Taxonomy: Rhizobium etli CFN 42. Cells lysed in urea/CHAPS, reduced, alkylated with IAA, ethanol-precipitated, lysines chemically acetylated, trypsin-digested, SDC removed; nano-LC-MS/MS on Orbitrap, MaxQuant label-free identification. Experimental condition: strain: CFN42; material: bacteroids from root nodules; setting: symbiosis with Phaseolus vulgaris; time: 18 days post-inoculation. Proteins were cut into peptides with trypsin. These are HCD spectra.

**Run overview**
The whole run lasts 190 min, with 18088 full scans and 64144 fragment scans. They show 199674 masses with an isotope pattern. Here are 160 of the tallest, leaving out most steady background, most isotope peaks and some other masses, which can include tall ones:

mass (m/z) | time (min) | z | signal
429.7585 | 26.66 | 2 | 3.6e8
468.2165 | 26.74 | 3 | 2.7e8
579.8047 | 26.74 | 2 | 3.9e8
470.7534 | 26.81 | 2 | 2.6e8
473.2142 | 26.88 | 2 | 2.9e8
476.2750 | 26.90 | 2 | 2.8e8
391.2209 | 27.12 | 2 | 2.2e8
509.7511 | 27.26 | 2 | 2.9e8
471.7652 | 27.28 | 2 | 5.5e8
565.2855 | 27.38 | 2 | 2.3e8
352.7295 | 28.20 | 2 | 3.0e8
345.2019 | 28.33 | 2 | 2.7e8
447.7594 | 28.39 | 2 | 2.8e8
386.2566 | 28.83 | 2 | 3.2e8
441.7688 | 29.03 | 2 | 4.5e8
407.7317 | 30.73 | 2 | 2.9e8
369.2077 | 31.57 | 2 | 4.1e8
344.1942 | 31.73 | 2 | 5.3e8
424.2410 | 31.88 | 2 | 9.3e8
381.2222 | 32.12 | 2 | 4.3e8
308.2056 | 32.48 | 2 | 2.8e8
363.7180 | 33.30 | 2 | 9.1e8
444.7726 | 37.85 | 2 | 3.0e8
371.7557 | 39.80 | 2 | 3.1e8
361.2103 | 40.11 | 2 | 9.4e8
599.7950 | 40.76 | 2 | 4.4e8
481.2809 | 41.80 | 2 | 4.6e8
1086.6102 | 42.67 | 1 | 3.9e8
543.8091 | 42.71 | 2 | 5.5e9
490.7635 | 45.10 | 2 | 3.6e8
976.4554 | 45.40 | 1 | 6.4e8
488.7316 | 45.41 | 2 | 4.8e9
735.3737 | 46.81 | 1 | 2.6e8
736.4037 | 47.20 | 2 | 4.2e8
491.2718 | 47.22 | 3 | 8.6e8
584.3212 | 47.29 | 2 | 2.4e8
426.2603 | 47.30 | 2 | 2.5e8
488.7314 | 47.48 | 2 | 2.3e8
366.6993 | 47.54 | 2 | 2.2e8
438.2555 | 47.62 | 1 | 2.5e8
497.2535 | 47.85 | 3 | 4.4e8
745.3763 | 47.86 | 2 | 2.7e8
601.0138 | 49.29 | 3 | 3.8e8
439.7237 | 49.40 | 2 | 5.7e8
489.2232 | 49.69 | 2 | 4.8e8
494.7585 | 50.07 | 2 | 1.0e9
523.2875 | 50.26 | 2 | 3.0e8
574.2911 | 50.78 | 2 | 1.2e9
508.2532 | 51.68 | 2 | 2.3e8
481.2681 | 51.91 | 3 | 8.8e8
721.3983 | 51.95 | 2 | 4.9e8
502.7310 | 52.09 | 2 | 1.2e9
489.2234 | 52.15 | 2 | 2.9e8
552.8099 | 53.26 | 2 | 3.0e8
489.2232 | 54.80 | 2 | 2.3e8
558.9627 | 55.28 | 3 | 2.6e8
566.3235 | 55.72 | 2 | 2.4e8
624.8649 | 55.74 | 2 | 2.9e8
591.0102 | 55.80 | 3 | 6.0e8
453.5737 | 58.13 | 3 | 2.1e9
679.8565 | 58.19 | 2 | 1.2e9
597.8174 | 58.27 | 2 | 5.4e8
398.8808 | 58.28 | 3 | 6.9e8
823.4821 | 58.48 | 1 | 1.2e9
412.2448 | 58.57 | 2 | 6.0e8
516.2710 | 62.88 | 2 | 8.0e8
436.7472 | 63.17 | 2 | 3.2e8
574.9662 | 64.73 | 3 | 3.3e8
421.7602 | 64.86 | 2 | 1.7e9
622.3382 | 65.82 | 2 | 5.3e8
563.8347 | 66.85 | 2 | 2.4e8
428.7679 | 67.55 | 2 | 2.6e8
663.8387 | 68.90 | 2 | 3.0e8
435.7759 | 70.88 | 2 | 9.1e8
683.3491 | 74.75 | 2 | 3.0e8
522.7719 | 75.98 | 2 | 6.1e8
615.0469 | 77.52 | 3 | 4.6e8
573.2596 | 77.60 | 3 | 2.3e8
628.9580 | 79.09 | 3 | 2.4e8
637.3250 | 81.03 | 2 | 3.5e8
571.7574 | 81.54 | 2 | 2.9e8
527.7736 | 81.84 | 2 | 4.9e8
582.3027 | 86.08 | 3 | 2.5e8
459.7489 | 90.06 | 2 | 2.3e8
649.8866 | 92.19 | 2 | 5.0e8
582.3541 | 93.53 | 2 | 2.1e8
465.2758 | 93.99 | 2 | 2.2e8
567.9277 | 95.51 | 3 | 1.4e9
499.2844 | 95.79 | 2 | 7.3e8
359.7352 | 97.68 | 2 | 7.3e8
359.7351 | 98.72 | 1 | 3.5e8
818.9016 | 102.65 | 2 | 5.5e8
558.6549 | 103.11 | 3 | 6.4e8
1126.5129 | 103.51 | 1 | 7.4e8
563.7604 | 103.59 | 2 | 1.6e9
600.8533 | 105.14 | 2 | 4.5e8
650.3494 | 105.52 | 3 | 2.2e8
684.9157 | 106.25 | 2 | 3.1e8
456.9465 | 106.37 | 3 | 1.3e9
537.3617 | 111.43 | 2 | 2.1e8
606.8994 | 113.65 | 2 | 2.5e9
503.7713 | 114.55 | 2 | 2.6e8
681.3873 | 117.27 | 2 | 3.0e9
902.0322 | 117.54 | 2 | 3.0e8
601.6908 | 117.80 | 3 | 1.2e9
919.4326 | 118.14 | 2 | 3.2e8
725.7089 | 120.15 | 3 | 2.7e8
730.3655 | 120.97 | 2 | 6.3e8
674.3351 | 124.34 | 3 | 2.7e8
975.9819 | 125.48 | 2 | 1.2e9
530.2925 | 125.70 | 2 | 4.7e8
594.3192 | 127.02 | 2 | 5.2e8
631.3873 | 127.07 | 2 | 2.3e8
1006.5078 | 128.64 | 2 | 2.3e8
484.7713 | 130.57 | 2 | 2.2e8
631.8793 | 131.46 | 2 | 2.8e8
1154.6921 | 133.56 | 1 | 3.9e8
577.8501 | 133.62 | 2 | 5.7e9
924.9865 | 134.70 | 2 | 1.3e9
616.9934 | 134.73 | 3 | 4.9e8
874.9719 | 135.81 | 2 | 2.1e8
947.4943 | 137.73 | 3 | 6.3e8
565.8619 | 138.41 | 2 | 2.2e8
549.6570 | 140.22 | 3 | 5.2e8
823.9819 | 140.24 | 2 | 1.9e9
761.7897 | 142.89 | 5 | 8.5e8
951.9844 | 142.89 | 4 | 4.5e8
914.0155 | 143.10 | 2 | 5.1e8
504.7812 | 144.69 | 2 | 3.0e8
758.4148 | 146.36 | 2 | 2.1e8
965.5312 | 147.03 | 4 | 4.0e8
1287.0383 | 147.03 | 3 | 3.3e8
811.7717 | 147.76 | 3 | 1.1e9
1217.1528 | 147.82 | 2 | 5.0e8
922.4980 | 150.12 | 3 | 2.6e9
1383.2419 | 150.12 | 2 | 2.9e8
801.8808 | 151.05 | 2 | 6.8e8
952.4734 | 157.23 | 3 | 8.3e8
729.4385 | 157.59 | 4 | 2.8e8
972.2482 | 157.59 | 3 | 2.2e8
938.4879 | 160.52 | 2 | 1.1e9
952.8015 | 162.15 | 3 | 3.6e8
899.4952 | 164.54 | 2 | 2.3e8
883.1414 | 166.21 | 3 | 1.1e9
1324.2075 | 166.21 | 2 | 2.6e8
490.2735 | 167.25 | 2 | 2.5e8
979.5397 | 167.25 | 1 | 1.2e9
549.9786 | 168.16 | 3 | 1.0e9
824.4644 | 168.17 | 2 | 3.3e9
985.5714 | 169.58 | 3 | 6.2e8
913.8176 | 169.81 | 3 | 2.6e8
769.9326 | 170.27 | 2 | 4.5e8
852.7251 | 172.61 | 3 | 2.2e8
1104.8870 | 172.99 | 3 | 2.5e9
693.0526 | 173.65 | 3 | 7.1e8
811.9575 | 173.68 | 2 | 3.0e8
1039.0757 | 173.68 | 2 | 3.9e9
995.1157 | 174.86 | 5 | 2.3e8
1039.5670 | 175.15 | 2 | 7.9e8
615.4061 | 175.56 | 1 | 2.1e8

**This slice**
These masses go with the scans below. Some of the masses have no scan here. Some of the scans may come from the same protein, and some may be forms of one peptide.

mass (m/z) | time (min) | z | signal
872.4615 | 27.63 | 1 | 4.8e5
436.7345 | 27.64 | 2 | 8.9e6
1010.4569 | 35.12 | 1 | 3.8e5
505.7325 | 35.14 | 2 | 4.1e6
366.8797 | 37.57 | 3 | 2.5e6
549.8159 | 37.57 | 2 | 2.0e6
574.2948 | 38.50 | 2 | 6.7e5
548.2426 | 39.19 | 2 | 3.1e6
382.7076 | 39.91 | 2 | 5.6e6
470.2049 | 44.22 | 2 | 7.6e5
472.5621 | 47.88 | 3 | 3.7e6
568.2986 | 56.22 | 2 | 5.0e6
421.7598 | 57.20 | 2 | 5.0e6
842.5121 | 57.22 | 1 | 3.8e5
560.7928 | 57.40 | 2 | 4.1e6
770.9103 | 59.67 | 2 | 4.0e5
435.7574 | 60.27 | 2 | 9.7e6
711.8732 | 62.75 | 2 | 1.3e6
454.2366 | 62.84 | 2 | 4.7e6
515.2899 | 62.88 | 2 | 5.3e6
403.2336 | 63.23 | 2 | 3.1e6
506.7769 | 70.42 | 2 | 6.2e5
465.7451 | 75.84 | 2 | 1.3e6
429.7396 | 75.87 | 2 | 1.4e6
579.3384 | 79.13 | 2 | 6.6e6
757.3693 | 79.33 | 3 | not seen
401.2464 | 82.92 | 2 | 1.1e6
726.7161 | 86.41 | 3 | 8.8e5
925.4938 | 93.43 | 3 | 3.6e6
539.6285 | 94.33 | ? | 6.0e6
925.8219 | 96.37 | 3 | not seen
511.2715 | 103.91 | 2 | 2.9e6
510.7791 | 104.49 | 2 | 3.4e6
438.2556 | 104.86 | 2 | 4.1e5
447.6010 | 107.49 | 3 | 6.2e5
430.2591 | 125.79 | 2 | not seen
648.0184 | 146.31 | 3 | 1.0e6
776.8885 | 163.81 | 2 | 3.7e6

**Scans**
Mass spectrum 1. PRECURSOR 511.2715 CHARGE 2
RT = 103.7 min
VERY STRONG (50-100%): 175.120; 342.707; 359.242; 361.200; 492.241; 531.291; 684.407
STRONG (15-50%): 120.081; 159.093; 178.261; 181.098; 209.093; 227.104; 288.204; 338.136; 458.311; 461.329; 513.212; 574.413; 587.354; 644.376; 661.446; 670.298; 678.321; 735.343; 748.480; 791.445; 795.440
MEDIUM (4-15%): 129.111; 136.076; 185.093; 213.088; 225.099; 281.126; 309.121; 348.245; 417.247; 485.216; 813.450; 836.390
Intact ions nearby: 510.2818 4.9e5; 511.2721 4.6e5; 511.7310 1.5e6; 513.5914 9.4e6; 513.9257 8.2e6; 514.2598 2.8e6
Sequence: [-17.0265]-QPEPEVAIR, probability 0.99
From: Hypothetical conserved protein (RHE_CH01545, Q2K9Y8)
Peak labels: y1+ (175.120), y6++ (342.707), y3+ (359.242), y6+ (684.407), y2+ (288.204), y4+ (458.311), b2+ (209.093), y5+ (587.354), b3+ (338.136), a2+ (181.098), y7-H2O+ (795.440), y7+ (813.450)

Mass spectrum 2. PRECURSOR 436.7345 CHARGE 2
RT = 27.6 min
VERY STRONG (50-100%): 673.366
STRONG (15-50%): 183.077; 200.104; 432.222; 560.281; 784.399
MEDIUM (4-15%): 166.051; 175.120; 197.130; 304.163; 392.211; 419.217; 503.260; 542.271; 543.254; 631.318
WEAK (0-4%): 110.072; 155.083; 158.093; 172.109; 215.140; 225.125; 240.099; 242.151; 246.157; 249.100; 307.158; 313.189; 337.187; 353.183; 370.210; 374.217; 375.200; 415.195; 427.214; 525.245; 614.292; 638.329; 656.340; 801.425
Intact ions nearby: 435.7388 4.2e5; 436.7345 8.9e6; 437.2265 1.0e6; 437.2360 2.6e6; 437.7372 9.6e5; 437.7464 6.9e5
Sequence: AQLQQER, probability 0.99
From: Hypothetical conserved protein (RHE_CH01545, Q2K9Y8)
Peak labels: y5+ (673.366), y4+ (560.281), b2+ (200.104), b2-NH3+ (183.077), y6-NH3+ (784.399), y3+ (432.222), y1+ (175.120), y6-H2O++ (392.211), y4-NH3+ (543.254), y4-H2O+ (542.271), y2+ (304.163), int QL (242.151), y3-NH3+ (415.195), y5-NH3+ (656.340), b3+ (313.189), y6+ (801.425), a2+ (172.109), y1-NH3+ (158.093), y5++ (337.187), int QLQ (370.210)

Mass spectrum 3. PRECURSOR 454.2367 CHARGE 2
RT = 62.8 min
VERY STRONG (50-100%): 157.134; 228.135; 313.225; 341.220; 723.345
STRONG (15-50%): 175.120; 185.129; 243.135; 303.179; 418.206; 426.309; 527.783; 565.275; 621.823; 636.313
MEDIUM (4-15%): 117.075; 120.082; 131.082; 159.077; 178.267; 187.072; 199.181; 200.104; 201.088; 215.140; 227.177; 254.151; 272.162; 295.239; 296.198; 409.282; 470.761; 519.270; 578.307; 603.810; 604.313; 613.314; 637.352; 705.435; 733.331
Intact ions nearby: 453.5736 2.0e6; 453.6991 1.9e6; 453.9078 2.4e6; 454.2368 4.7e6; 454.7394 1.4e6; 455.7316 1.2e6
Sequence: ALSAFDAGR, probability 0.99
From: Hypothetical conserved protein (RHE_CH01545, Q2K9Y8)
Peak labels: y7+ (723.345), a2+ (157.134), y3+ (303.179), y1+ (175.120), y5+ (565.275), y6+ (636.313), b2+ (185.129), y4+ (418.206), b3-H2O+ (254.151), immonium F (120.082), int SA-CO (131.082), int SA (159.077), int DA (187.072), b3+ (272.162)

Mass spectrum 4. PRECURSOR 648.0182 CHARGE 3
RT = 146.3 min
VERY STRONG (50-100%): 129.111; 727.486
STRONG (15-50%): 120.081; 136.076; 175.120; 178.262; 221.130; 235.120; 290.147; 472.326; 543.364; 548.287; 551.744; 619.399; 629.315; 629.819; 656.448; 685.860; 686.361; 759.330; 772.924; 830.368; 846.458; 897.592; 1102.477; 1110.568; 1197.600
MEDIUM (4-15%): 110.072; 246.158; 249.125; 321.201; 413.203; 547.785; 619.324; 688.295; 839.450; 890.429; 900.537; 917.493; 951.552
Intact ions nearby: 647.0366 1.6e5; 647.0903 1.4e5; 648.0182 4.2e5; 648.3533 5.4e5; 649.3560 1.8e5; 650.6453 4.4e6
Sequence: DREDTAAASQGLALALIAR, probability 0.99
From: Hypothetical conserved protein (RHE_CH01545, Q2K9Y8)
Peak labels: y7+ (727.486), y9+ (897.592), y1+ (175.120), y5+ (543.364), y6+ (656.448), b7+ (759.330), b8+ (830.368), b11++ (551.744), b11+ (1102.477), y4+ (472.326), b6+ (688.295), y2+ (246.158)

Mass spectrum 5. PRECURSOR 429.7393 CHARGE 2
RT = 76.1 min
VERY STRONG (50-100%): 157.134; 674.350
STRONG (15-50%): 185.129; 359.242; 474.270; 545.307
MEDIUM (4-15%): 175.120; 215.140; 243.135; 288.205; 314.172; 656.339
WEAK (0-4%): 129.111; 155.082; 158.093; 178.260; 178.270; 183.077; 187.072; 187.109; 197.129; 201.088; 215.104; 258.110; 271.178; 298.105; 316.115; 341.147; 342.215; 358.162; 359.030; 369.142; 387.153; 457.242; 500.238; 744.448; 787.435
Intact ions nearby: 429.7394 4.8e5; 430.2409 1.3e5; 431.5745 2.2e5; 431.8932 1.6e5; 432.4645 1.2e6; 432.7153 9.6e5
Sequence: ALEGEIAR, probability 0.80 or ALEGEAIR, probability 0.10 or ALEEQLR, probability 0.05
From: Flagellar M-ring protein (fliF, Q2KCH4), if the peptide is right
Peak labels (best match): y6+ (674.350), a2+ (157.134), y5+ (545.307), y3+ (359.242), b2+ (185.129), y1+ (175.120), y6-H2O+ (656.339), int LE-CO (215.140), int LE (243.135), b3+ (314.172), int EGE-H2O (298.105), y7+ (787.435), int EGE (316.115), y1-NH3+ (158.093), y3-NH3+ (342.215), b5+ (500.238), int EG (187.072)

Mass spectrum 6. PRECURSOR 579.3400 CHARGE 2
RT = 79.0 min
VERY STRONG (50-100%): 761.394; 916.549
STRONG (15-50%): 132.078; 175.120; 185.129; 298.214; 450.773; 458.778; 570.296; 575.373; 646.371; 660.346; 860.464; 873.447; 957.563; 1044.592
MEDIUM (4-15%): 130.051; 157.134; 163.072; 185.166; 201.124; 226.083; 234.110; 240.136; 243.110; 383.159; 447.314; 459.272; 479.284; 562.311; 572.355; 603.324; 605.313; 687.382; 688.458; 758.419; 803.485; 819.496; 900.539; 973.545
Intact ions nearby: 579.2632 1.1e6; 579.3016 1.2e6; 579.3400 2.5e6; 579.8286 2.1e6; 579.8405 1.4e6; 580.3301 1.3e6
Sequence: IALVTGGGTGVGR, probability 0.99
From: Probable oxidoreductase protein (RHE_PF00089, Q2JZK4)
Peak labels: y9+ (761.394), y8+ (660.346), y10+ (860.464), b3+ (298.214), y12+ (1044.592), b2+ (185.129), y1+ (175.120), y11+ (973.545), a2+ (157.134), y7+ (603.324)
Further peaks fit a co-eluting peptide: QGVDADINGLR [z=2] - y4+ (459.272), y5+ (572.355), y6+ (687.382), y7+ (758.419), y8+ (873.447)

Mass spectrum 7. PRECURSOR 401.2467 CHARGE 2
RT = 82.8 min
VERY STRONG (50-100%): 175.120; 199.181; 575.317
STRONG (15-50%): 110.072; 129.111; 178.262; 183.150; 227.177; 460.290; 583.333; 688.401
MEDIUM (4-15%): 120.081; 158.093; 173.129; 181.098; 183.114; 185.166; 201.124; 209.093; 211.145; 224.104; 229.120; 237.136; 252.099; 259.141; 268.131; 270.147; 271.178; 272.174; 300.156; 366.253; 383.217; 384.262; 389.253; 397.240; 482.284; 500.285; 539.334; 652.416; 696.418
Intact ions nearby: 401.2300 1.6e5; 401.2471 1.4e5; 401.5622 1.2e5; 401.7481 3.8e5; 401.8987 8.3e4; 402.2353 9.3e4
Sequence: LLDALTR, probability 0.99
From: Probable monooxygenase protein (RHE_CH02034, Q2K8L8)
Peak labels: y5+ (575.317), y1+ (175.120), a2+ (199.181), y4+ (460.290), y6+ (688.401), b2+ (227.177), int LD (229.120), int LD-CO (201.124), y1-NH3+ (158.093), y2-NH3+ (259.141), int LDA (300.156), y3+ (389.253)

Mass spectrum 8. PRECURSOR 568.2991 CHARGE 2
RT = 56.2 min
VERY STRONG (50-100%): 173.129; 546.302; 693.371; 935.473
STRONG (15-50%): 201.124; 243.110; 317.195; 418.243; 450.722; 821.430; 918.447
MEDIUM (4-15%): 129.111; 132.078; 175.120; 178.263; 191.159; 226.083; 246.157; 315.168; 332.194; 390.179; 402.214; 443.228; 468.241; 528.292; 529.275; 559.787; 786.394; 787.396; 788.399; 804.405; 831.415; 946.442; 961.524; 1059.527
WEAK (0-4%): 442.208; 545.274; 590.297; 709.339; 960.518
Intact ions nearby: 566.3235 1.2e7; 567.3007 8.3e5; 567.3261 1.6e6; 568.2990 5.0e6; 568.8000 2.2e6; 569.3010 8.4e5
Sequence: SLNQFQTAAR, probability 0.99
From: Hypothetical conserved protein (RHE_CH01545, Q2K9Y8)
Peak labels: y6+ (693.371), a2+ (173.129), y8+ (935.473), y5+ (546.302), y7+ (821.430), y4+ (418.243), int NQ (243.110), b2+ (201.124), y8-NH3+ (918.447), y3+ (317.195), y1+ (175.120), y2+ (246.157), y7-NH3+ (804.405), b3+ (315.168), y8++ (468.241), b4+ (443.228), y7-H2O++ (402.214), y5-NH3+ (529.275), int NQF (390.179), p-NH3++ (559.787), y5-H2O+ (528.292), b5+ (590.297)

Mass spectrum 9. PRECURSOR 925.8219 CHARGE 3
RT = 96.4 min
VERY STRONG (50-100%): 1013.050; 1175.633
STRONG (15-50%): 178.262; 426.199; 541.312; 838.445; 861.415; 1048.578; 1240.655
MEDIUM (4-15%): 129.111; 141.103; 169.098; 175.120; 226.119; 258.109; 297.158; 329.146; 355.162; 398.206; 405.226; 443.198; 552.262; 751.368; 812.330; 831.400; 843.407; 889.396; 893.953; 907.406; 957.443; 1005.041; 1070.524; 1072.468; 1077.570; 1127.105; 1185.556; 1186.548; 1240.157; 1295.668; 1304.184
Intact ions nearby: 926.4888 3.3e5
Sequence: APQQ[+0.9840]PVEPPQRPAASTAPIPAEPPTAR, probability 0.90
From: Hypothetical conserved protein (RHE_CH01545, Q2K9Y8)
Peak labels: y23++ (1175.633), y20++ (1013.050), y5+ (541.312), y8+ (838.445), b4+ (426.199), y24++ iso1 (1240.655), y10+ (1048.578), int PQQ[+0.9840] (355.162), y1+ (175.120), y24++ (1240.157), int PQ (226.119), y25++ (1304.184), b3+ (297.158), b2+ (169.098), b7+ (751.368), y22++ (1127.105), a4+ (398.206), a2+ (141.103), y25-NH3++ (1295.668), int QQ[+0.9840] (258.109), y21++ (1077.570)

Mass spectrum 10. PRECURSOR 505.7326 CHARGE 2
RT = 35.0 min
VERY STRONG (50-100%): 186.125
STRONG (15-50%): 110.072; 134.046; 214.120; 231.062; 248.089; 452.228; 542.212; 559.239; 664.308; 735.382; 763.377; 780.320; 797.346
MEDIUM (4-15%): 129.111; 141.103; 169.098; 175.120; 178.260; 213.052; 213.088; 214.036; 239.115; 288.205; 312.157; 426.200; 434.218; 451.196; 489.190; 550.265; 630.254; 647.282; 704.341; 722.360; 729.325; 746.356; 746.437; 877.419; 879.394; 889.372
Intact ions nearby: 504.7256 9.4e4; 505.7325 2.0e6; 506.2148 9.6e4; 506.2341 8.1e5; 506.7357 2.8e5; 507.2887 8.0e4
Sequence: NVTHPDVND, probability 0.99
From: Hypothetical conserved protein (RHE_CH01545, Q2K9Y8)
Peak labels: a2+ (186.125), y5-NH3+ (542.212), b6+ (664.308), b7+ (763.377), y5+ (559.239), y7-NH3+ (780.320), y1+ (134.046), y7+ (797.346), y2-NH3+ (231.062), b2+ (214.120), y2+ (248.089), immonium H (110.072), b4+ (452.228), a7+ (735.382), int TH (239.115), b8+ (877.419), int PDVN (426.200), int PDV (312.157), int THPD (451.196), b4-H2O+ (434.218), int PD (213.088), b7-NH3+ (746.356), b6-NH3+ (647.282), y8-NH3+ (879.394)

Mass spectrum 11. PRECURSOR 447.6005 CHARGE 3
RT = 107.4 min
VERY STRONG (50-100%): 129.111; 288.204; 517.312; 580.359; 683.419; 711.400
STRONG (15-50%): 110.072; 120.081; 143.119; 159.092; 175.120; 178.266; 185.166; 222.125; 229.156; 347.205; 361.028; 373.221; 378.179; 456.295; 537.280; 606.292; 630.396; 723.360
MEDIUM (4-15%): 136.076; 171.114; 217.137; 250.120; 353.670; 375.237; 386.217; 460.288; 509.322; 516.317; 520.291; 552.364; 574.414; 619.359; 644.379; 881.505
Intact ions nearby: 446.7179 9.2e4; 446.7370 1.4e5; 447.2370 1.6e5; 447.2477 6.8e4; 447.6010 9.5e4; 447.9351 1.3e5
Sequence: RPIAAAMLGLATR, probability 0.99
From: Probable monooxygenase protein (RHE_CH02034, Q2K8L8)
Peak labels: y5+ (517.312), b7+ (711.400), b6+ (580.359), y1+ (175.120), y6+ (630.396), y3+ (347.205), b5+ (509.322), b9+ (881.505), y4+ (460.288), a6+ (552.364)

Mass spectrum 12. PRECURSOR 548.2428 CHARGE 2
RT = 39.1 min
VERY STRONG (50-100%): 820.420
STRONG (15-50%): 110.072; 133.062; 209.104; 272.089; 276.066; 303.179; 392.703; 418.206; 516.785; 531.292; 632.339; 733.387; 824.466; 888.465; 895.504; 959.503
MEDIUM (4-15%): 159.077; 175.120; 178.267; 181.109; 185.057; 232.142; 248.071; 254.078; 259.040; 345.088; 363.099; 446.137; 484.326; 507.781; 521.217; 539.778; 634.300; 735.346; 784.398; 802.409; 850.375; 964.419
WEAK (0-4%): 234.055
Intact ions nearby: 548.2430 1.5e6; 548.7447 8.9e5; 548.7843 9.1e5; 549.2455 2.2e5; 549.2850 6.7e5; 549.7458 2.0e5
Sequence: DC[+57.0215]STTIDAGR, probability 0.99
From: Hypothetical conserved protein (RHE_CH01545, Q2K9Y8)
Peak labels: y8+ (820.420), y7+ (733.387), y6+ (632.339), b2+ (276.066), y4+ (418.206), y5+ (531.292), y3+ (303.179), a2+ (248.071), y1+ (175.120), b4-H2O+ (446.137), y8-H2O+ (802.409), y2+ (232.142), b3-H2O+ (345.088), b3+ (363.099)

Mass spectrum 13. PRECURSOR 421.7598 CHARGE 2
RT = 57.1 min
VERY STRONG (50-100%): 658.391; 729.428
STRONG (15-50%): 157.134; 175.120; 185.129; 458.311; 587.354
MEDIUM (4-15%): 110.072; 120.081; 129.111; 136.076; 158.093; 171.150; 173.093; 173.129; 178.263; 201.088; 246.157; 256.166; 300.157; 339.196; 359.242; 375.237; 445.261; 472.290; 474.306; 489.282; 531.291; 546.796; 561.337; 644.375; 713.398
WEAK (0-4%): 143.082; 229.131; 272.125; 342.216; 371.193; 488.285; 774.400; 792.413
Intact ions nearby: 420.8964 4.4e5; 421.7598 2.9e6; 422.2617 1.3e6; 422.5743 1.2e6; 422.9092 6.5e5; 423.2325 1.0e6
Sequence: IAAEVIAR, probability 0.99
From: Hypothetical conserved protein (RHE_CH01545, Q2K9Y8)
Peak labels: y6+ (658.391), y7+ (729.428), a2+ (157.134), b2+ (185.129), y4+ (458.311), y1+ (175.120), y5+ (587.354), y3+ (359.242), int AE (201.088), int AEV (300.157), y2+ (246.157), b3+ (256.166), int AE-CO (173.093), y1-NH3+ (158.093), int AAEV (371.193), y2-NH3+ (229.131), y3-NH3+ (342.216), int AAE (272.125), int AA (143.082)

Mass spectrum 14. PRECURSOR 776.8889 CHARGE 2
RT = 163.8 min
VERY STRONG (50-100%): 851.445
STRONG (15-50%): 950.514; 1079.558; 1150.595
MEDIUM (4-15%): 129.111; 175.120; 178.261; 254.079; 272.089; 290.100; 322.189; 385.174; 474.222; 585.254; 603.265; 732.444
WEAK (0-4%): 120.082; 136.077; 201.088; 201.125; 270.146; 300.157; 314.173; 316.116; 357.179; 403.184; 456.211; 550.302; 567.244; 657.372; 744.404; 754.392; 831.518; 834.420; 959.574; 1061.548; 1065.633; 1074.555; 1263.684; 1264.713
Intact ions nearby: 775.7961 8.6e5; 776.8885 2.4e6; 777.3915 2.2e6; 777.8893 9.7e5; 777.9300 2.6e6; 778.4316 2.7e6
Sequence: DSSLAEVPGFVEFR, probability 0.99
From: Hypothetical conserved protein (RHE_CH03262, Q2K560)
Peak labels: y7+ (851.445), y10+ (1150.595), y9+ (1079.558), y8+ (950.514), b3-H2O+ (272.089), b6+ (603.265), b4-H2O+ (385.174), y2+ (322.189), b5+ (474.222), y1+ (175.120), b6-H2O+ (585.254), b3+ (290.100), b4+ (403.184), b5-H2O+ (456.211), y6+ (754.392), int AE (201.088), y7-NH3+ (834.420), int LAE (314.173), y11+ (1263.684), int AEV (300.157), immonium F (120.082), y4+ (550.302), y9-H2O+ (1061.548), int SL (201.125)

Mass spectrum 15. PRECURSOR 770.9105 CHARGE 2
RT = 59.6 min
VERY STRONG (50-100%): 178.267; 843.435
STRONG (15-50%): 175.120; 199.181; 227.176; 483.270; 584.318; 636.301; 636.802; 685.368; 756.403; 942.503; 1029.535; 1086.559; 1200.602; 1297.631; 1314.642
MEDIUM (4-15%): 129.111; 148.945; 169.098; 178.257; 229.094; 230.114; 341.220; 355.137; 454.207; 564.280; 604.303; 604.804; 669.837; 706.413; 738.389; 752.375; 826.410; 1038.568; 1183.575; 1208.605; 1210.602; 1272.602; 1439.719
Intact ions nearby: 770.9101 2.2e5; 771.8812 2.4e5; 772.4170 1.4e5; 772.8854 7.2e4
Sequence: IINNGSVSATTPRPN, probability 0.99
From: Probable oxidoreductase protein (RHE_PF00089, Q2JZK4)
Peak labels: y8+ (843.435), y4+ (483.270), y13+ (1314.642), a2+ (199.181), y11+ (1086.559), y9+ (942.503), y6+ (685.368), y12+ (1200.602), y5+ (584.318), y10+ (1029.535), y7+ (756.403), b2+ (227.176), y7-H2O+ (738.389), int NN (229.094), b3+ (341.220), y12-NH3+ (1183.575), y8-NH3+ (826.410), y2+ (230.114)

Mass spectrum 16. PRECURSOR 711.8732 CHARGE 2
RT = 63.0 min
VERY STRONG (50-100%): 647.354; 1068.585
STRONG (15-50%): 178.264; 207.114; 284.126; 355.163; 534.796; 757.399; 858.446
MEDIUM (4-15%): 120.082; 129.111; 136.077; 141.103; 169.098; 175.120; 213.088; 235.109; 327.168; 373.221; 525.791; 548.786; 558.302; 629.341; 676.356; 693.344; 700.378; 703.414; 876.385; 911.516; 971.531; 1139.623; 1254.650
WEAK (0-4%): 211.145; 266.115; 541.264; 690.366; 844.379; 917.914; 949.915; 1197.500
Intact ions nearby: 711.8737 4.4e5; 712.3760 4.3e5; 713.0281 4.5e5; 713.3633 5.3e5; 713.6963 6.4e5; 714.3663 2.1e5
Sequence: APDAPLTGAAGQPTR, probability 0.99
From: Probable monooxygenase protein (RHE_CH02034, Q2K8L8)
Peak labels: y11+ (1068.585), b3+ (284.126), y9+ (858.446), y8+ (757.399), b4+ (355.163), y11++ (534.796), a4+ (327.168), y13+ (1254.650), y10+ (971.531), y6+ (629.341), y1+ (175.120), y12+ (1139.623), int PD (213.088), y3+ (373.221), y14++ (676.356), y5+ (558.302), y7+ (700.378), b2+ (169.098), a2+ (141.103), y11-H2O++ (525.791), b3-H2O+ (266.115), int PL (211.145)

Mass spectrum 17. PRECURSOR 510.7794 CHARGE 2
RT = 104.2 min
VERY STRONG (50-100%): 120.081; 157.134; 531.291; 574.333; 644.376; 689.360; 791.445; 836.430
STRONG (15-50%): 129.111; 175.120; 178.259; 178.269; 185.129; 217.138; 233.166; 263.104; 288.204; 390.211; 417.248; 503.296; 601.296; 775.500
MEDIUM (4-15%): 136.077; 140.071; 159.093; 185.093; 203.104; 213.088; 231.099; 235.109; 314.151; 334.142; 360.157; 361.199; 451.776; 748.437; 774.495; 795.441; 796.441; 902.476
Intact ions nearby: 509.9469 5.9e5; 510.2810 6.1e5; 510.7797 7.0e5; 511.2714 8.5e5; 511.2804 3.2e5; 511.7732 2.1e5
Sequence: ALFDAISQR, probability 0.99
From: Probable oxidoreductase protein (RHE_PF00089, Q2JZK4)
Peak labels: y7+ (836.430), immonium F (120.081), a2+ (157.134), y6+ (689.360), y5+ (574.333), y1+ (175.120), y3+ (390.211), b2+ (185.129), y4+ (503.296), int FD (263.104), int FDA (334.142), int FD-CO (235.109)

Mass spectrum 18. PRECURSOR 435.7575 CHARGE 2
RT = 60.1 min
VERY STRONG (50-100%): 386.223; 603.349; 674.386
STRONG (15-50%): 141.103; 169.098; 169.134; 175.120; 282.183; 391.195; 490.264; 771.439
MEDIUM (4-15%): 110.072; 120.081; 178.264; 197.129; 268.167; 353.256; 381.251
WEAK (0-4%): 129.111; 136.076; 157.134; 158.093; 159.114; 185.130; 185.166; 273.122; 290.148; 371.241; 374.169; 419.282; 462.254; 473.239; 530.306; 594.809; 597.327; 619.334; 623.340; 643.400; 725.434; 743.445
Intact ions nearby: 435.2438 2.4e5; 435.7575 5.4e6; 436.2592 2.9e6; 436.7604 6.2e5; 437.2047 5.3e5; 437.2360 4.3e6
Sequence: VPALVTDR, probability 0.99
From: Glutathione S-transferase protein (gstch6, Q2KB32)
Peak labels: y7++ (386.223), y6+ (674.386), y5+ (603.349), y4+ (490.264), int PA (169.098), y7+ (771.439), y1+ (175.120), y3+ (391.195), int PA-CO (141.103), int PAL (282.183), a2+ (169.134), b2+ (197.129), b3+ (268.167), a4+ (353.256), b4+ (381.251), y3-NH3+ (374.169), y2+ (290.148), int AL-CO (157.134), int PALVTD (597.327), int AL (185.130), y4-NH3+ (473.239), y2-NH3+ (273.122), y1-NH3+ (158.093)

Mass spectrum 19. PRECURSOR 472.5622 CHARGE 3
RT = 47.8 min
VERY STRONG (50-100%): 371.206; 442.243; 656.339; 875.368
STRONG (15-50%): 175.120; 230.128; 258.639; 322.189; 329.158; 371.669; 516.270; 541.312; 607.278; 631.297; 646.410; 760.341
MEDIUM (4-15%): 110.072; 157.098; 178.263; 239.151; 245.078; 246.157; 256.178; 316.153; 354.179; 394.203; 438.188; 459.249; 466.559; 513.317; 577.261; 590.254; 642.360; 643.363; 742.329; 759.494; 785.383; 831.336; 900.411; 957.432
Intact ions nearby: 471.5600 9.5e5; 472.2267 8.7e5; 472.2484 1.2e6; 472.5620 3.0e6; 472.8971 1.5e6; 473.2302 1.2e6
Sequence: RGDLVDEDGHFR, probability 0.99
From: Probable monooxygenase protein (RHE_CH02034, Q2K8L8)
Peak labels: b4+ (442.243), b6+ (656.339), y7+ (875.368), b3+ (329.158), y4+ (516.270), y5+ (631.297), b5+ (541.312), y1+ (175.120), y2+ (322.189), y6+ (760.341), y4++ (258.639), y6-H2O++ (371.669), y3++ (230.128), a5+ (513.317), y5++ (316.153), immonium H (110.072), y3+ (459.249), b8+ (900.411), y6-H2O+ (742.329), b9+ (957.432), b7+ (785.383), p-H2O+++ (466.559), int DE (245.078), y7++ (438.188)

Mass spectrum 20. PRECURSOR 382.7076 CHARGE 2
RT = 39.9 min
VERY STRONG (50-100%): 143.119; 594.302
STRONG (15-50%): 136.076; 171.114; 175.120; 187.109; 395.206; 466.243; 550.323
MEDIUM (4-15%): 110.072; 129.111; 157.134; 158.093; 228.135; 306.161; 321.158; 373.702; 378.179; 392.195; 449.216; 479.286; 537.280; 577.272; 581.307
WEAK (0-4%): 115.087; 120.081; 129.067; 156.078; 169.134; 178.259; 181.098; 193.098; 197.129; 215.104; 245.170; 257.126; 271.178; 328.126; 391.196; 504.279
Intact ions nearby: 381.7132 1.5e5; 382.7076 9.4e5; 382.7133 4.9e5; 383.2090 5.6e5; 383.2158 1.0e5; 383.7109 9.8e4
Sequence: GLGAAGYR, probability 0.99
From: Probable oxidoreductase protein (RHE_PF00089, Q2JZK4)
Peak labels: y6+ (594.302), a2+ (143.119), y4+ (466.243), y1+ (175.120), immonium Y (136.076), b2+ (171.114), y3+ (395.206), b3+ (228.135), y5+ (537.280), p-H2O++ (373.702), y1-NH3+ (158.093), y3-NH3+ (378.179), y2-NH3+ (321.158), y4-NH3+ (449.216), y6-NH3+ (577.272), int GAAG (257.126), int GA (129.067)

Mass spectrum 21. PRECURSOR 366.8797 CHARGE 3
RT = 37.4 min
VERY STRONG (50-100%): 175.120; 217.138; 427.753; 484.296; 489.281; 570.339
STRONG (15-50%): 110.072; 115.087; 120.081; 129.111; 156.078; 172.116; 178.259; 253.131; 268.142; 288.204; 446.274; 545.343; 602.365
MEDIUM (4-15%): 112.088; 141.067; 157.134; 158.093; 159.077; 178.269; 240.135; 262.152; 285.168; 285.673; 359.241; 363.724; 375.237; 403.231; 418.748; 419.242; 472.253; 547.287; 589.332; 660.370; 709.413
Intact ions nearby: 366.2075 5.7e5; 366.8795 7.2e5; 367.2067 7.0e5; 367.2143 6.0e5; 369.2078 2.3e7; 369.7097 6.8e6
Sequence: MLQRPAVQR, probability 0.99
From: Glutathione S-transferase protein (gstch6, Q2KB32)
Peak labels: a2+ (217.138), y8++ (484.296), y1+ (175.120), y5+ (570.339), y7++ (427.753), y7-NH3++ (419.242), y1-NH3+ (158.093), y5++ (285.673), immonium R-NH3 (112.088), y6++ (363.724), y2-H2O+ (285.168), y6-NH3+ (709.413)

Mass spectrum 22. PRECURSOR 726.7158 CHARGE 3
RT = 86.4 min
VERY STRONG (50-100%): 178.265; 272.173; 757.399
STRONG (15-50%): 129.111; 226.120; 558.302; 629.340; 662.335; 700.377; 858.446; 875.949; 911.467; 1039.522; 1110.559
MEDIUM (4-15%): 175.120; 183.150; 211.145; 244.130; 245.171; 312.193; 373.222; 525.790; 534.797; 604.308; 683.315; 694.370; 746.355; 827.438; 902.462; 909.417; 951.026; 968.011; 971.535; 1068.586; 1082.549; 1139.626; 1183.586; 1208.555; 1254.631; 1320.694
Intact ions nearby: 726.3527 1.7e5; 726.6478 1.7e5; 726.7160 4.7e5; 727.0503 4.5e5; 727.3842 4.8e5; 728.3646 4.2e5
Against scan 16, this peptide measures about 755.39 Da heavier. The peaks in common include scan 16's y6+, y7+, y8+, y9+, y10+, y11+, y11++ and y12+. Shifted by that mass: scan 16's b3+ to 1039.522 (b11+ here), b4+ to 1110.559 (b12+ here).
Sequence: GSVLAGDRAPDAPLTGAAGQPTR, probability 0.99
From: Probable monooxygenase protein (RHE_CH02034, Q2K8L8)
Peak labels: y8+ (757.399), y9+ (858.446), b12+ (1110.559), y19++ (911.467), y18++ (875.949), y5+ (558.302), b3-H2O+ (226.120), y6+ (629.340), y7+ (700.377), b11+ (1039.522), y20++ (968.011), y1+ (175.120), y11+ (1068.586), y3+ (373.222), int PL-CO (183.150), b14+ (1320.694), b9+ (827.438), y12+ (1139.626), int PLT (312.193), y11++ (534.797), y11-H2O++ (525.790), y10+ (971.535), y19-H2O++ (902.462), int PL (211.145), b13++ (604.308), b3+ (244.130)

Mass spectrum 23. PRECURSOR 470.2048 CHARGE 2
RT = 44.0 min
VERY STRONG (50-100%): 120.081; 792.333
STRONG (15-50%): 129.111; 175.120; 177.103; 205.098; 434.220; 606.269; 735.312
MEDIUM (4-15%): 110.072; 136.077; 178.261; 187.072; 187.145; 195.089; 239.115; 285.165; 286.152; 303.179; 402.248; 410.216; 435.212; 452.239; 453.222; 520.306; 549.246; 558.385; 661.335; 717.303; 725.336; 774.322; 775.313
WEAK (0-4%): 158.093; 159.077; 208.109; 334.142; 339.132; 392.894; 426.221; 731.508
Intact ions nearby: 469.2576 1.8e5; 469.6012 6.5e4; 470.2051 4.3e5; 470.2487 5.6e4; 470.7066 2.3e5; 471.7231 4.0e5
Sequence: FGEGDMQR, probability 0.99
From: Probable monooxygenase protein (RHE_CH02034, Q2K8L8)
Peak labels: immonium F (120.081), y7+ (792.333), y5+ (606.269), y6+ (735.312), y1+ (175.120), b2+ (205.098), y3+ (434.220), a2+ (177.103), y2+ (303.179), y4+ (549.246), y7-H2O+ (774.322), y6-H2O+ (717.303), y2-NH3+ (286.152), int GE (187.072), y7-NH3+ (775.313), y1-NH3+ (158.093), int GE-CO (159.077), b3+ (334.142)

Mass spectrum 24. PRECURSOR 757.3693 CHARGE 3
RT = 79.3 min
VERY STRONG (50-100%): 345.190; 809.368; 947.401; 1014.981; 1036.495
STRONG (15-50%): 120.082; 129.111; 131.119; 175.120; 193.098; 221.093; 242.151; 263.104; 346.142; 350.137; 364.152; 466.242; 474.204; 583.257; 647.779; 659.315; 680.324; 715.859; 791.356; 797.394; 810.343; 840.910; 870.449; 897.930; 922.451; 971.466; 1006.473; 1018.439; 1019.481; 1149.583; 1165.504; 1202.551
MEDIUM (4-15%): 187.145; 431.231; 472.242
Sequence: LQSFNSYLC[+57.0215]STVHVNHAHR, probability 0.99
From: Glutathione S-transferase protein (gstch6, Q2KB32)
Peak labels: y17++ (1014.981), y1+ (175.120), b2+ (242.151), y7+ (870.449), y14++ (840.910), y15++ (897.930), immonium F (120.082), y16++ (971.466), y12++ (715.859), y17-NH3++ (1006.473), y13++ (797.394), y11++ (659.315)

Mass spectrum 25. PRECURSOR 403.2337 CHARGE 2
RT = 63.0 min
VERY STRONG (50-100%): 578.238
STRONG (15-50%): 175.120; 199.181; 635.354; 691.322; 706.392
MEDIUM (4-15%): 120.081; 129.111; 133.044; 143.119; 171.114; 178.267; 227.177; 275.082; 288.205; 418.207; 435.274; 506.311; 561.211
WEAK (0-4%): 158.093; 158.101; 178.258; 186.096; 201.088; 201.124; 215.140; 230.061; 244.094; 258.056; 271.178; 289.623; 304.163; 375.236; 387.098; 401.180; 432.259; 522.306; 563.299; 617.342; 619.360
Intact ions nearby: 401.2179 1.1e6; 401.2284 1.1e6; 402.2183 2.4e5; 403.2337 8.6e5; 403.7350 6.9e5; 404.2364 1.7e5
Sequence: VAEAFIR, probability 0.99
From: Hypothetical conserved protein (RHE_CH01545, Q2K9Y8)
Peak labels: y1+ (175.120), y5+ (635.354), y6+ (706.392), y4+ (506.311), a2+ (143.119), b2+ (171.114), y2+ (288.205), immonium F (120.081), y3+ (435.274), y1-NH3+ (158.093), y2-NH3+ (271.178), y5-H2O+ (617.342)

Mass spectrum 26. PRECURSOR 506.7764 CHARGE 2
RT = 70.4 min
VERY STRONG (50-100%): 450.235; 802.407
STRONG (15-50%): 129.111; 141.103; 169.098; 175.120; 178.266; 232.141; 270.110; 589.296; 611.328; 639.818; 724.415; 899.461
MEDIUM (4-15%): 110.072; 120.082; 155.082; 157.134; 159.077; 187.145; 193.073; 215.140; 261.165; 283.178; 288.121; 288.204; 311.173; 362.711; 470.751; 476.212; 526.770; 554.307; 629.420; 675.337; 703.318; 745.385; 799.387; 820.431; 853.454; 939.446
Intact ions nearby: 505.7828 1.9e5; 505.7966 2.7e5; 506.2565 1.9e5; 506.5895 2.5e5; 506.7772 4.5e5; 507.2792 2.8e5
Sequence: IPGGVLEDGR, probability 0.99
From: Probable acetyltransferase protein (RHE_CH02595, Q2K719)
Peak labels: y9++ (450.235), y8+ (802.407), y1+ (175.120), y5+ (589.296), y9+ (899.461), y2+ (232.141), y7+ (745.385), int PGGV (311.173), b9-H2O+ (820.431), y4+ (476.212), int PG (155.082)

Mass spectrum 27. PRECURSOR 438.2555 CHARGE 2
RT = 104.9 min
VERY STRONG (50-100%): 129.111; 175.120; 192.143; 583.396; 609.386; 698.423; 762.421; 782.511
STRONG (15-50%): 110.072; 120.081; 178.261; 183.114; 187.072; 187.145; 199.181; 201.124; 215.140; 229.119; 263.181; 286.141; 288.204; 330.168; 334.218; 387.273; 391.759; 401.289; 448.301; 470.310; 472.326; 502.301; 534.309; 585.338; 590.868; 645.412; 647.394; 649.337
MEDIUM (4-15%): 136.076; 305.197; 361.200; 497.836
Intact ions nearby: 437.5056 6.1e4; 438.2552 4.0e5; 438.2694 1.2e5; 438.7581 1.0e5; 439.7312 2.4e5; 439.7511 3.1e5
Sequence: IDLM[+15.9949]VLR, probability 0.98
From: Hypothetical conserved protein (RHE_CH01545, Q2K9Y8)
Peak labels: y6-CH4SO+ (698.423), y6+ (762.421), y1+ (175.120), y5-CH4SO+ (583.396), y5+ (647.394), b2+ (229.119), a2+ (201.124), y3+ (387.273), y2+ (288.204), y4+ (534.309), y4-CH4SO+ (470.310)

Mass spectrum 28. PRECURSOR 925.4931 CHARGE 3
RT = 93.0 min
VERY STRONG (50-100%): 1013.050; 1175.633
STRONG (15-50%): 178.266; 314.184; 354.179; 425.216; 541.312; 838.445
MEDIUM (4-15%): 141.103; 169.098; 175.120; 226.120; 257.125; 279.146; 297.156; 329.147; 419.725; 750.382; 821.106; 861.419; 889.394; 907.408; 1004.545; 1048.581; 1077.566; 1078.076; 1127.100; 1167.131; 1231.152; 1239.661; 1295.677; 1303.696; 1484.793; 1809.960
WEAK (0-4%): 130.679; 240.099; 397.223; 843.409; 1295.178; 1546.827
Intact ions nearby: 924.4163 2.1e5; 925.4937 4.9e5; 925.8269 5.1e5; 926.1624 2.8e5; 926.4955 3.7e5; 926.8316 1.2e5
Compared with scan 9, this peptide measures about 0.99 Da lighter. The peaks in common include scan 9's y1+, y5+, y8+, y10+, y20++, y21++, y22++ and y23++. Moved by the same mass, divided by the ion's charge: scan 9's b4+ to 425.216, b7+ to 750.382, y24++ to 1239.661, y25++ to 1303.696.
Sequence: APQQPVEPPQRPAASTAPIPAEPPTAR, probability 0.90
From: Hypothetical conserved protein (RHE_CH01545, Q2K9Y8)
Peak labels: y23++ (1175.633), y20++ (1013.050), y5+ (541.312), b4+ (425.216), int PQQ (354.179), y8+ (838.445), y10+ (1048.581), int PQ (226.120), y24-NH3++ (1231.152), y24++ (1239.661), y21++ iso1 (1078.076), b2+ (169.098), y25++ (1303.696), a2+ (141.103), b3+ (297.156), y25-NH3++ iso1 (1295.677), b7+ (750.382), y8++ (419.725), y22++ (1127.100), b3-H2O+ (279.146), y21++ (1077.566), int QQ (257.125), y1+ (175.120), y20-NH3++ (1004.545), a4+ (397.223), y25-NH3++ (1295.178), y16+ (1546.827)

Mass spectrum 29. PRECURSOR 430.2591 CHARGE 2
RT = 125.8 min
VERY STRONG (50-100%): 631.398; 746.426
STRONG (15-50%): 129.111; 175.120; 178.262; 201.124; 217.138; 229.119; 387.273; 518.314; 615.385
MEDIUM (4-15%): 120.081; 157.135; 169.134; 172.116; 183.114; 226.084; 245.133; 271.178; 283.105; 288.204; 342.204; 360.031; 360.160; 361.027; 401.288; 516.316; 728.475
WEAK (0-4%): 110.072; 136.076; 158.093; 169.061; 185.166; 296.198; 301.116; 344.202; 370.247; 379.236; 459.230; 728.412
Relative to scan 27, this peptide measures about 15.99 Da lighter. Shared peaks include that scan's b2+, y1+, y2+ and y3+. Shifted by that mass: scan 27's y4+ to 518.314, y5+ to 631.398, y6+ to 746.426.
Sequence: IDLMVLR, probability 0.99
From: Hypothetical conserved protein (RHE_CH01545, Q2K9Y8)
Peak labels: y6+ (746.426), y5+ (631.398), y4+ (518.314), int LM-CO (217.138), y1+ (175.120), b2+ (229.119), y3+ (387.273), a2+ (201.124), y2+ (288.204), y2-NH3+ (271.178), int LM (245.133), b3+ (342.204), int DLM (360.160), y3-NH3+ (370.247), int LMV (344.202), int DLMV (459.230), y1-NH3+ (158.093), y6-H2O+ (728.412)

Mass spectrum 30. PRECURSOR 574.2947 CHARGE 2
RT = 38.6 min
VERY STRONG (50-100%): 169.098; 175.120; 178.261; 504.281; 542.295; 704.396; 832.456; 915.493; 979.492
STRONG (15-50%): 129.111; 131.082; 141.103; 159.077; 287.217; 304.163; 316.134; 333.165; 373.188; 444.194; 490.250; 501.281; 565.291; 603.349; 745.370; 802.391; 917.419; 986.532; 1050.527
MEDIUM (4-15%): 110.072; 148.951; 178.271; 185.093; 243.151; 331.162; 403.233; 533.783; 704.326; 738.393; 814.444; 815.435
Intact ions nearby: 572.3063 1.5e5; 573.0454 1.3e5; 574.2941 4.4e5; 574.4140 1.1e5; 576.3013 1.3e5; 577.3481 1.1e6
Sequence: PAM[+15.9949]QTVTVER, probability 0.99
From: Hypothetical conserved protein (RHE_CH01545, Q2K9Y8)
Peak labels: y7+ (832.456), p-CH4SO++ (542.295), y1+ (175.120), y6+ (704.396), y8-CH4SO+ (915.493), y8+ (979.492), b2+ (169.098), y4+ (504.281), b3+ (316.134), y9+ (1050.527), y5+ (603.349), a2+ (141.103), y9-CH4SO+ (986.532), y8++ (490.250), p-H2O++ (565.291), b4+ (444.194), y2+ (304.163), y7-NH3+ (815.435), y3+ (403.233), y7-H2O+ (814.444)

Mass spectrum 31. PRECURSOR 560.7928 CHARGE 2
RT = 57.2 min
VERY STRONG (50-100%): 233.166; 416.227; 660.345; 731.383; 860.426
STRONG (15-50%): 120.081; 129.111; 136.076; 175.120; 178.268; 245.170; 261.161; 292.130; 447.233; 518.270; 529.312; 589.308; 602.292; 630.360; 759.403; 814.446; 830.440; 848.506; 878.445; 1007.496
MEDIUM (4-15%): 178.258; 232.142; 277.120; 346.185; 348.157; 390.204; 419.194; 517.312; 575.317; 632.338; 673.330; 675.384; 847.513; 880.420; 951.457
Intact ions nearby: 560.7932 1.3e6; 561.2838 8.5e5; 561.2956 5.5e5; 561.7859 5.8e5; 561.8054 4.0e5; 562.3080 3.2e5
Sequence: IFEAAAATGNR, probability 0.99
From: Hypothetical conserved protein (RHE_CH01545, Q2K9Y8)
Peak labels: y9+ (860.426), a2+ (233.166), y8+ (731.383), y7+ (660.345), y6+ (589.308), b2+ (261.161), y5+ (518.270), immonium F (120.081), y10+ (1007.496), y1+ (175.120), y4+ (447.233), b3+ (390.204), int FE (277.120), int FEA (348.157), y3+ (346.185), int FEAA (419.194)

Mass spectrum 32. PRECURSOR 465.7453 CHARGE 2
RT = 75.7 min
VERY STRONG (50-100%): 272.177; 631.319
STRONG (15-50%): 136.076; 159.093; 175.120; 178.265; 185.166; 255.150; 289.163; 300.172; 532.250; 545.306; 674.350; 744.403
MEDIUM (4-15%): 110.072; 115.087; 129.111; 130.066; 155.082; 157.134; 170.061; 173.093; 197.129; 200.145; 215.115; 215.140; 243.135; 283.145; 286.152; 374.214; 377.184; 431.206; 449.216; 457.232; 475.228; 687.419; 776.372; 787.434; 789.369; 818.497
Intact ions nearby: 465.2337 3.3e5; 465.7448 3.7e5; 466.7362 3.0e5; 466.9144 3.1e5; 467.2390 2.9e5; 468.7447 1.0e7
Sequence: WLVGADGGR, probability 0.99
From: Probable monooxygenase protein (RHE_CH02034, Q2K8L8)
Peak labels: y7+ (631.319), a2+ (272.177), y6+ (532.250), y1+ (175.120), y3+ (289.163), b2+ (300.172), y8+ (744.403), immonium W (159.093), p-NH3++ (457.232), y2-NH3+ (215.115), y5+ (475.228)

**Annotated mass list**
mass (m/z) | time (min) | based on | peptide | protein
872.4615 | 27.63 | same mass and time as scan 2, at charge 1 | AQLQQER | Hypothetical conserved protein (Q2K9Y8)
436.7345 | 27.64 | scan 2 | AQLQQER | Hypothetical conserved protein (Q2K9Y8)
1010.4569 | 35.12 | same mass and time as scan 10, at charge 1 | NVTHPDVND | Hypothetical conserved protein (Q2K9Y8)
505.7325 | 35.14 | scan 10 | NVTHPDVND | Hypothetical conserved protein (Q2K9Y8)
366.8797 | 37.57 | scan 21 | MLQRPAVQR | gstch6
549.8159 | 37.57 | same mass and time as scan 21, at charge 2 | MLQRPAVQR | gstch6
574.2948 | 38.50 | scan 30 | PAM[+15.9949]QTVTVER | Hypothetical conserved protein (Q2K9Y8)
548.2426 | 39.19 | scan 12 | DC[+57.0215]STTIDAGR | Hypothetical conserved protein (Q2K9Y8)
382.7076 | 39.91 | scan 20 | GLGAAGYR | Probable oxidoreductase protein (Q2JZK4)
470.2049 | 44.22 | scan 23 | FGEGDMQR | Probable monooxygenase protein (Q2K8L8)
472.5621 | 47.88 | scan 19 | RGDLVDEDGHFR | Probable monooxygenase protein (Q2K8L8)
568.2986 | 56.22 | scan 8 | SLNQFQTAAR | Hypothetical conserved protein (Q2K9Y8)
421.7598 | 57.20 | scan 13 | IAAEVIAR | Hypothetical conserved protein (Q2K9Y8)
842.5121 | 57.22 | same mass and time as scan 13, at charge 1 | IAAEVIAR | Hypothetical conserved protein (Q2K9Y8)
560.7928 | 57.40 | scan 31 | IFEAAAATGNR | Hypothetical conserved protein (Q2K9Y8)
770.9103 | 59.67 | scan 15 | IINNGSVSATTPRPN | Probable oxidoreductase protein (Q2JZK4)
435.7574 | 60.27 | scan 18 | VPALVTDR | gstch6
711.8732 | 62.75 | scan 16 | APDAPLTGAAGQPTR | Probable monooxygenase protein (Q2K8L8)
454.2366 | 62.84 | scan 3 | ALSAFDAGR | Hypothetical conserved protein (Q2K9Y8)
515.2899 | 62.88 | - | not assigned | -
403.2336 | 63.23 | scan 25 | VAEAFIR | Hypothetical conserved protein (Q2K9Y8)
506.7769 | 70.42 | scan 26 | IPGGVLEDGR | Probable acetyltransferase protein (Q2K719)
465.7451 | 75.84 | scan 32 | WLVGADGGR | Probable monooxygenase protein (Q2K8L8)
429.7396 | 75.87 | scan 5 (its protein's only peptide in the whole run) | ALEGEIAR (uncertain) | fliF, if the peptide is right (rests on one peptide)
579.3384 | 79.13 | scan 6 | IALVTGGGTGVGR | Probable oxidoreductase protein (Q2JZK4)
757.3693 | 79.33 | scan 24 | LQSFNSYLC[+57.0215]STVHVNHAHR | gstch6
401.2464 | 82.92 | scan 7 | LLDALTR | Probable monooxygenase protein (Q2K8L8)
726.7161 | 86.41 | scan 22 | GSVLAGDRAPDAPLTGAAGQPTR | Probable monooxygenase protein (Q2K8L8)
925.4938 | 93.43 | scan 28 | APQQPVEPPQRPAASTAPIPAEPPTAR | Hypothetical conserved protein (Q2K9Y8)
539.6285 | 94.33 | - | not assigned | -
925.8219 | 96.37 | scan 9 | APQQ[+0.9840]PVEPPQRPAASTAPIPAEPPTAR | Hypothetical conserved protein (Q2K9Y8)
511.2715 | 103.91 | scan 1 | [-17.0265]-QPEPEVAIR | Hypothetical conserved protein (Q2K9Y8)
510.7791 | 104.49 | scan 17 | ALFDAISQR | Probable oxidoreductase protein (Q2JZK4)
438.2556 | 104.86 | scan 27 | IDLM[+15.9949]VLR | Hypothetical conserved protein (Q2K9Y8)
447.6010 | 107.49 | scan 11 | RPIAAAMLGLATR | Probable monooxygenase protein (Q2K8L8)
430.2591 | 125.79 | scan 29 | IDLMVLR | Hypothetical conserved protein (Q2K9Y8)
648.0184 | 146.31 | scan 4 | DREDTAAASQGLALALIAR | Hypothetical conserved protein (Q2K9Y8)
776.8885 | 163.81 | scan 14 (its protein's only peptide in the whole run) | DSSLAEVPGFVEFR | Hypothetical conserved protein (Q2K560) (rests on one peptide)

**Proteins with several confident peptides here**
- Scans 1, 2, 3, 4, 8, 9, 10, 12, 13, 25, 27, 28, 29, 30 and 31: 13 peptides of Hypothetical conserved protein (RHE_CH01545, Q2K9Y8). These scans cover residues 217-223, 349-367, 415-422, 437-446, 513-548, 552-561, 568-577, 661-669, 681-694, 710-720 and 731-739 of its 739 residues.
- Scans 6, 15, 17 and 20: 4 peptides of Probable oxidoreductase protein (RHE_PF00089, Q2JZK4). These scans cover residues 11-23, 28-35, 76-84 and 144-158 of its 257 residues.
- Scans 7, 11, 16, 19, 22, 23 and 32: 7 peptides of Probable monooxygenase protein (RHE_CH02034, Q2K8L8). These scans cover residues 162-170, 208-215, 338-357, 387-409 and 445-456 of its 504 residues.
- Scans 18, 21 and 24: 3 peptides of Glutathione S-transferase protein (gstch6, Q2KB32). These scans cover residues 52-59, 93-111 and 191-199 of its 206 residues.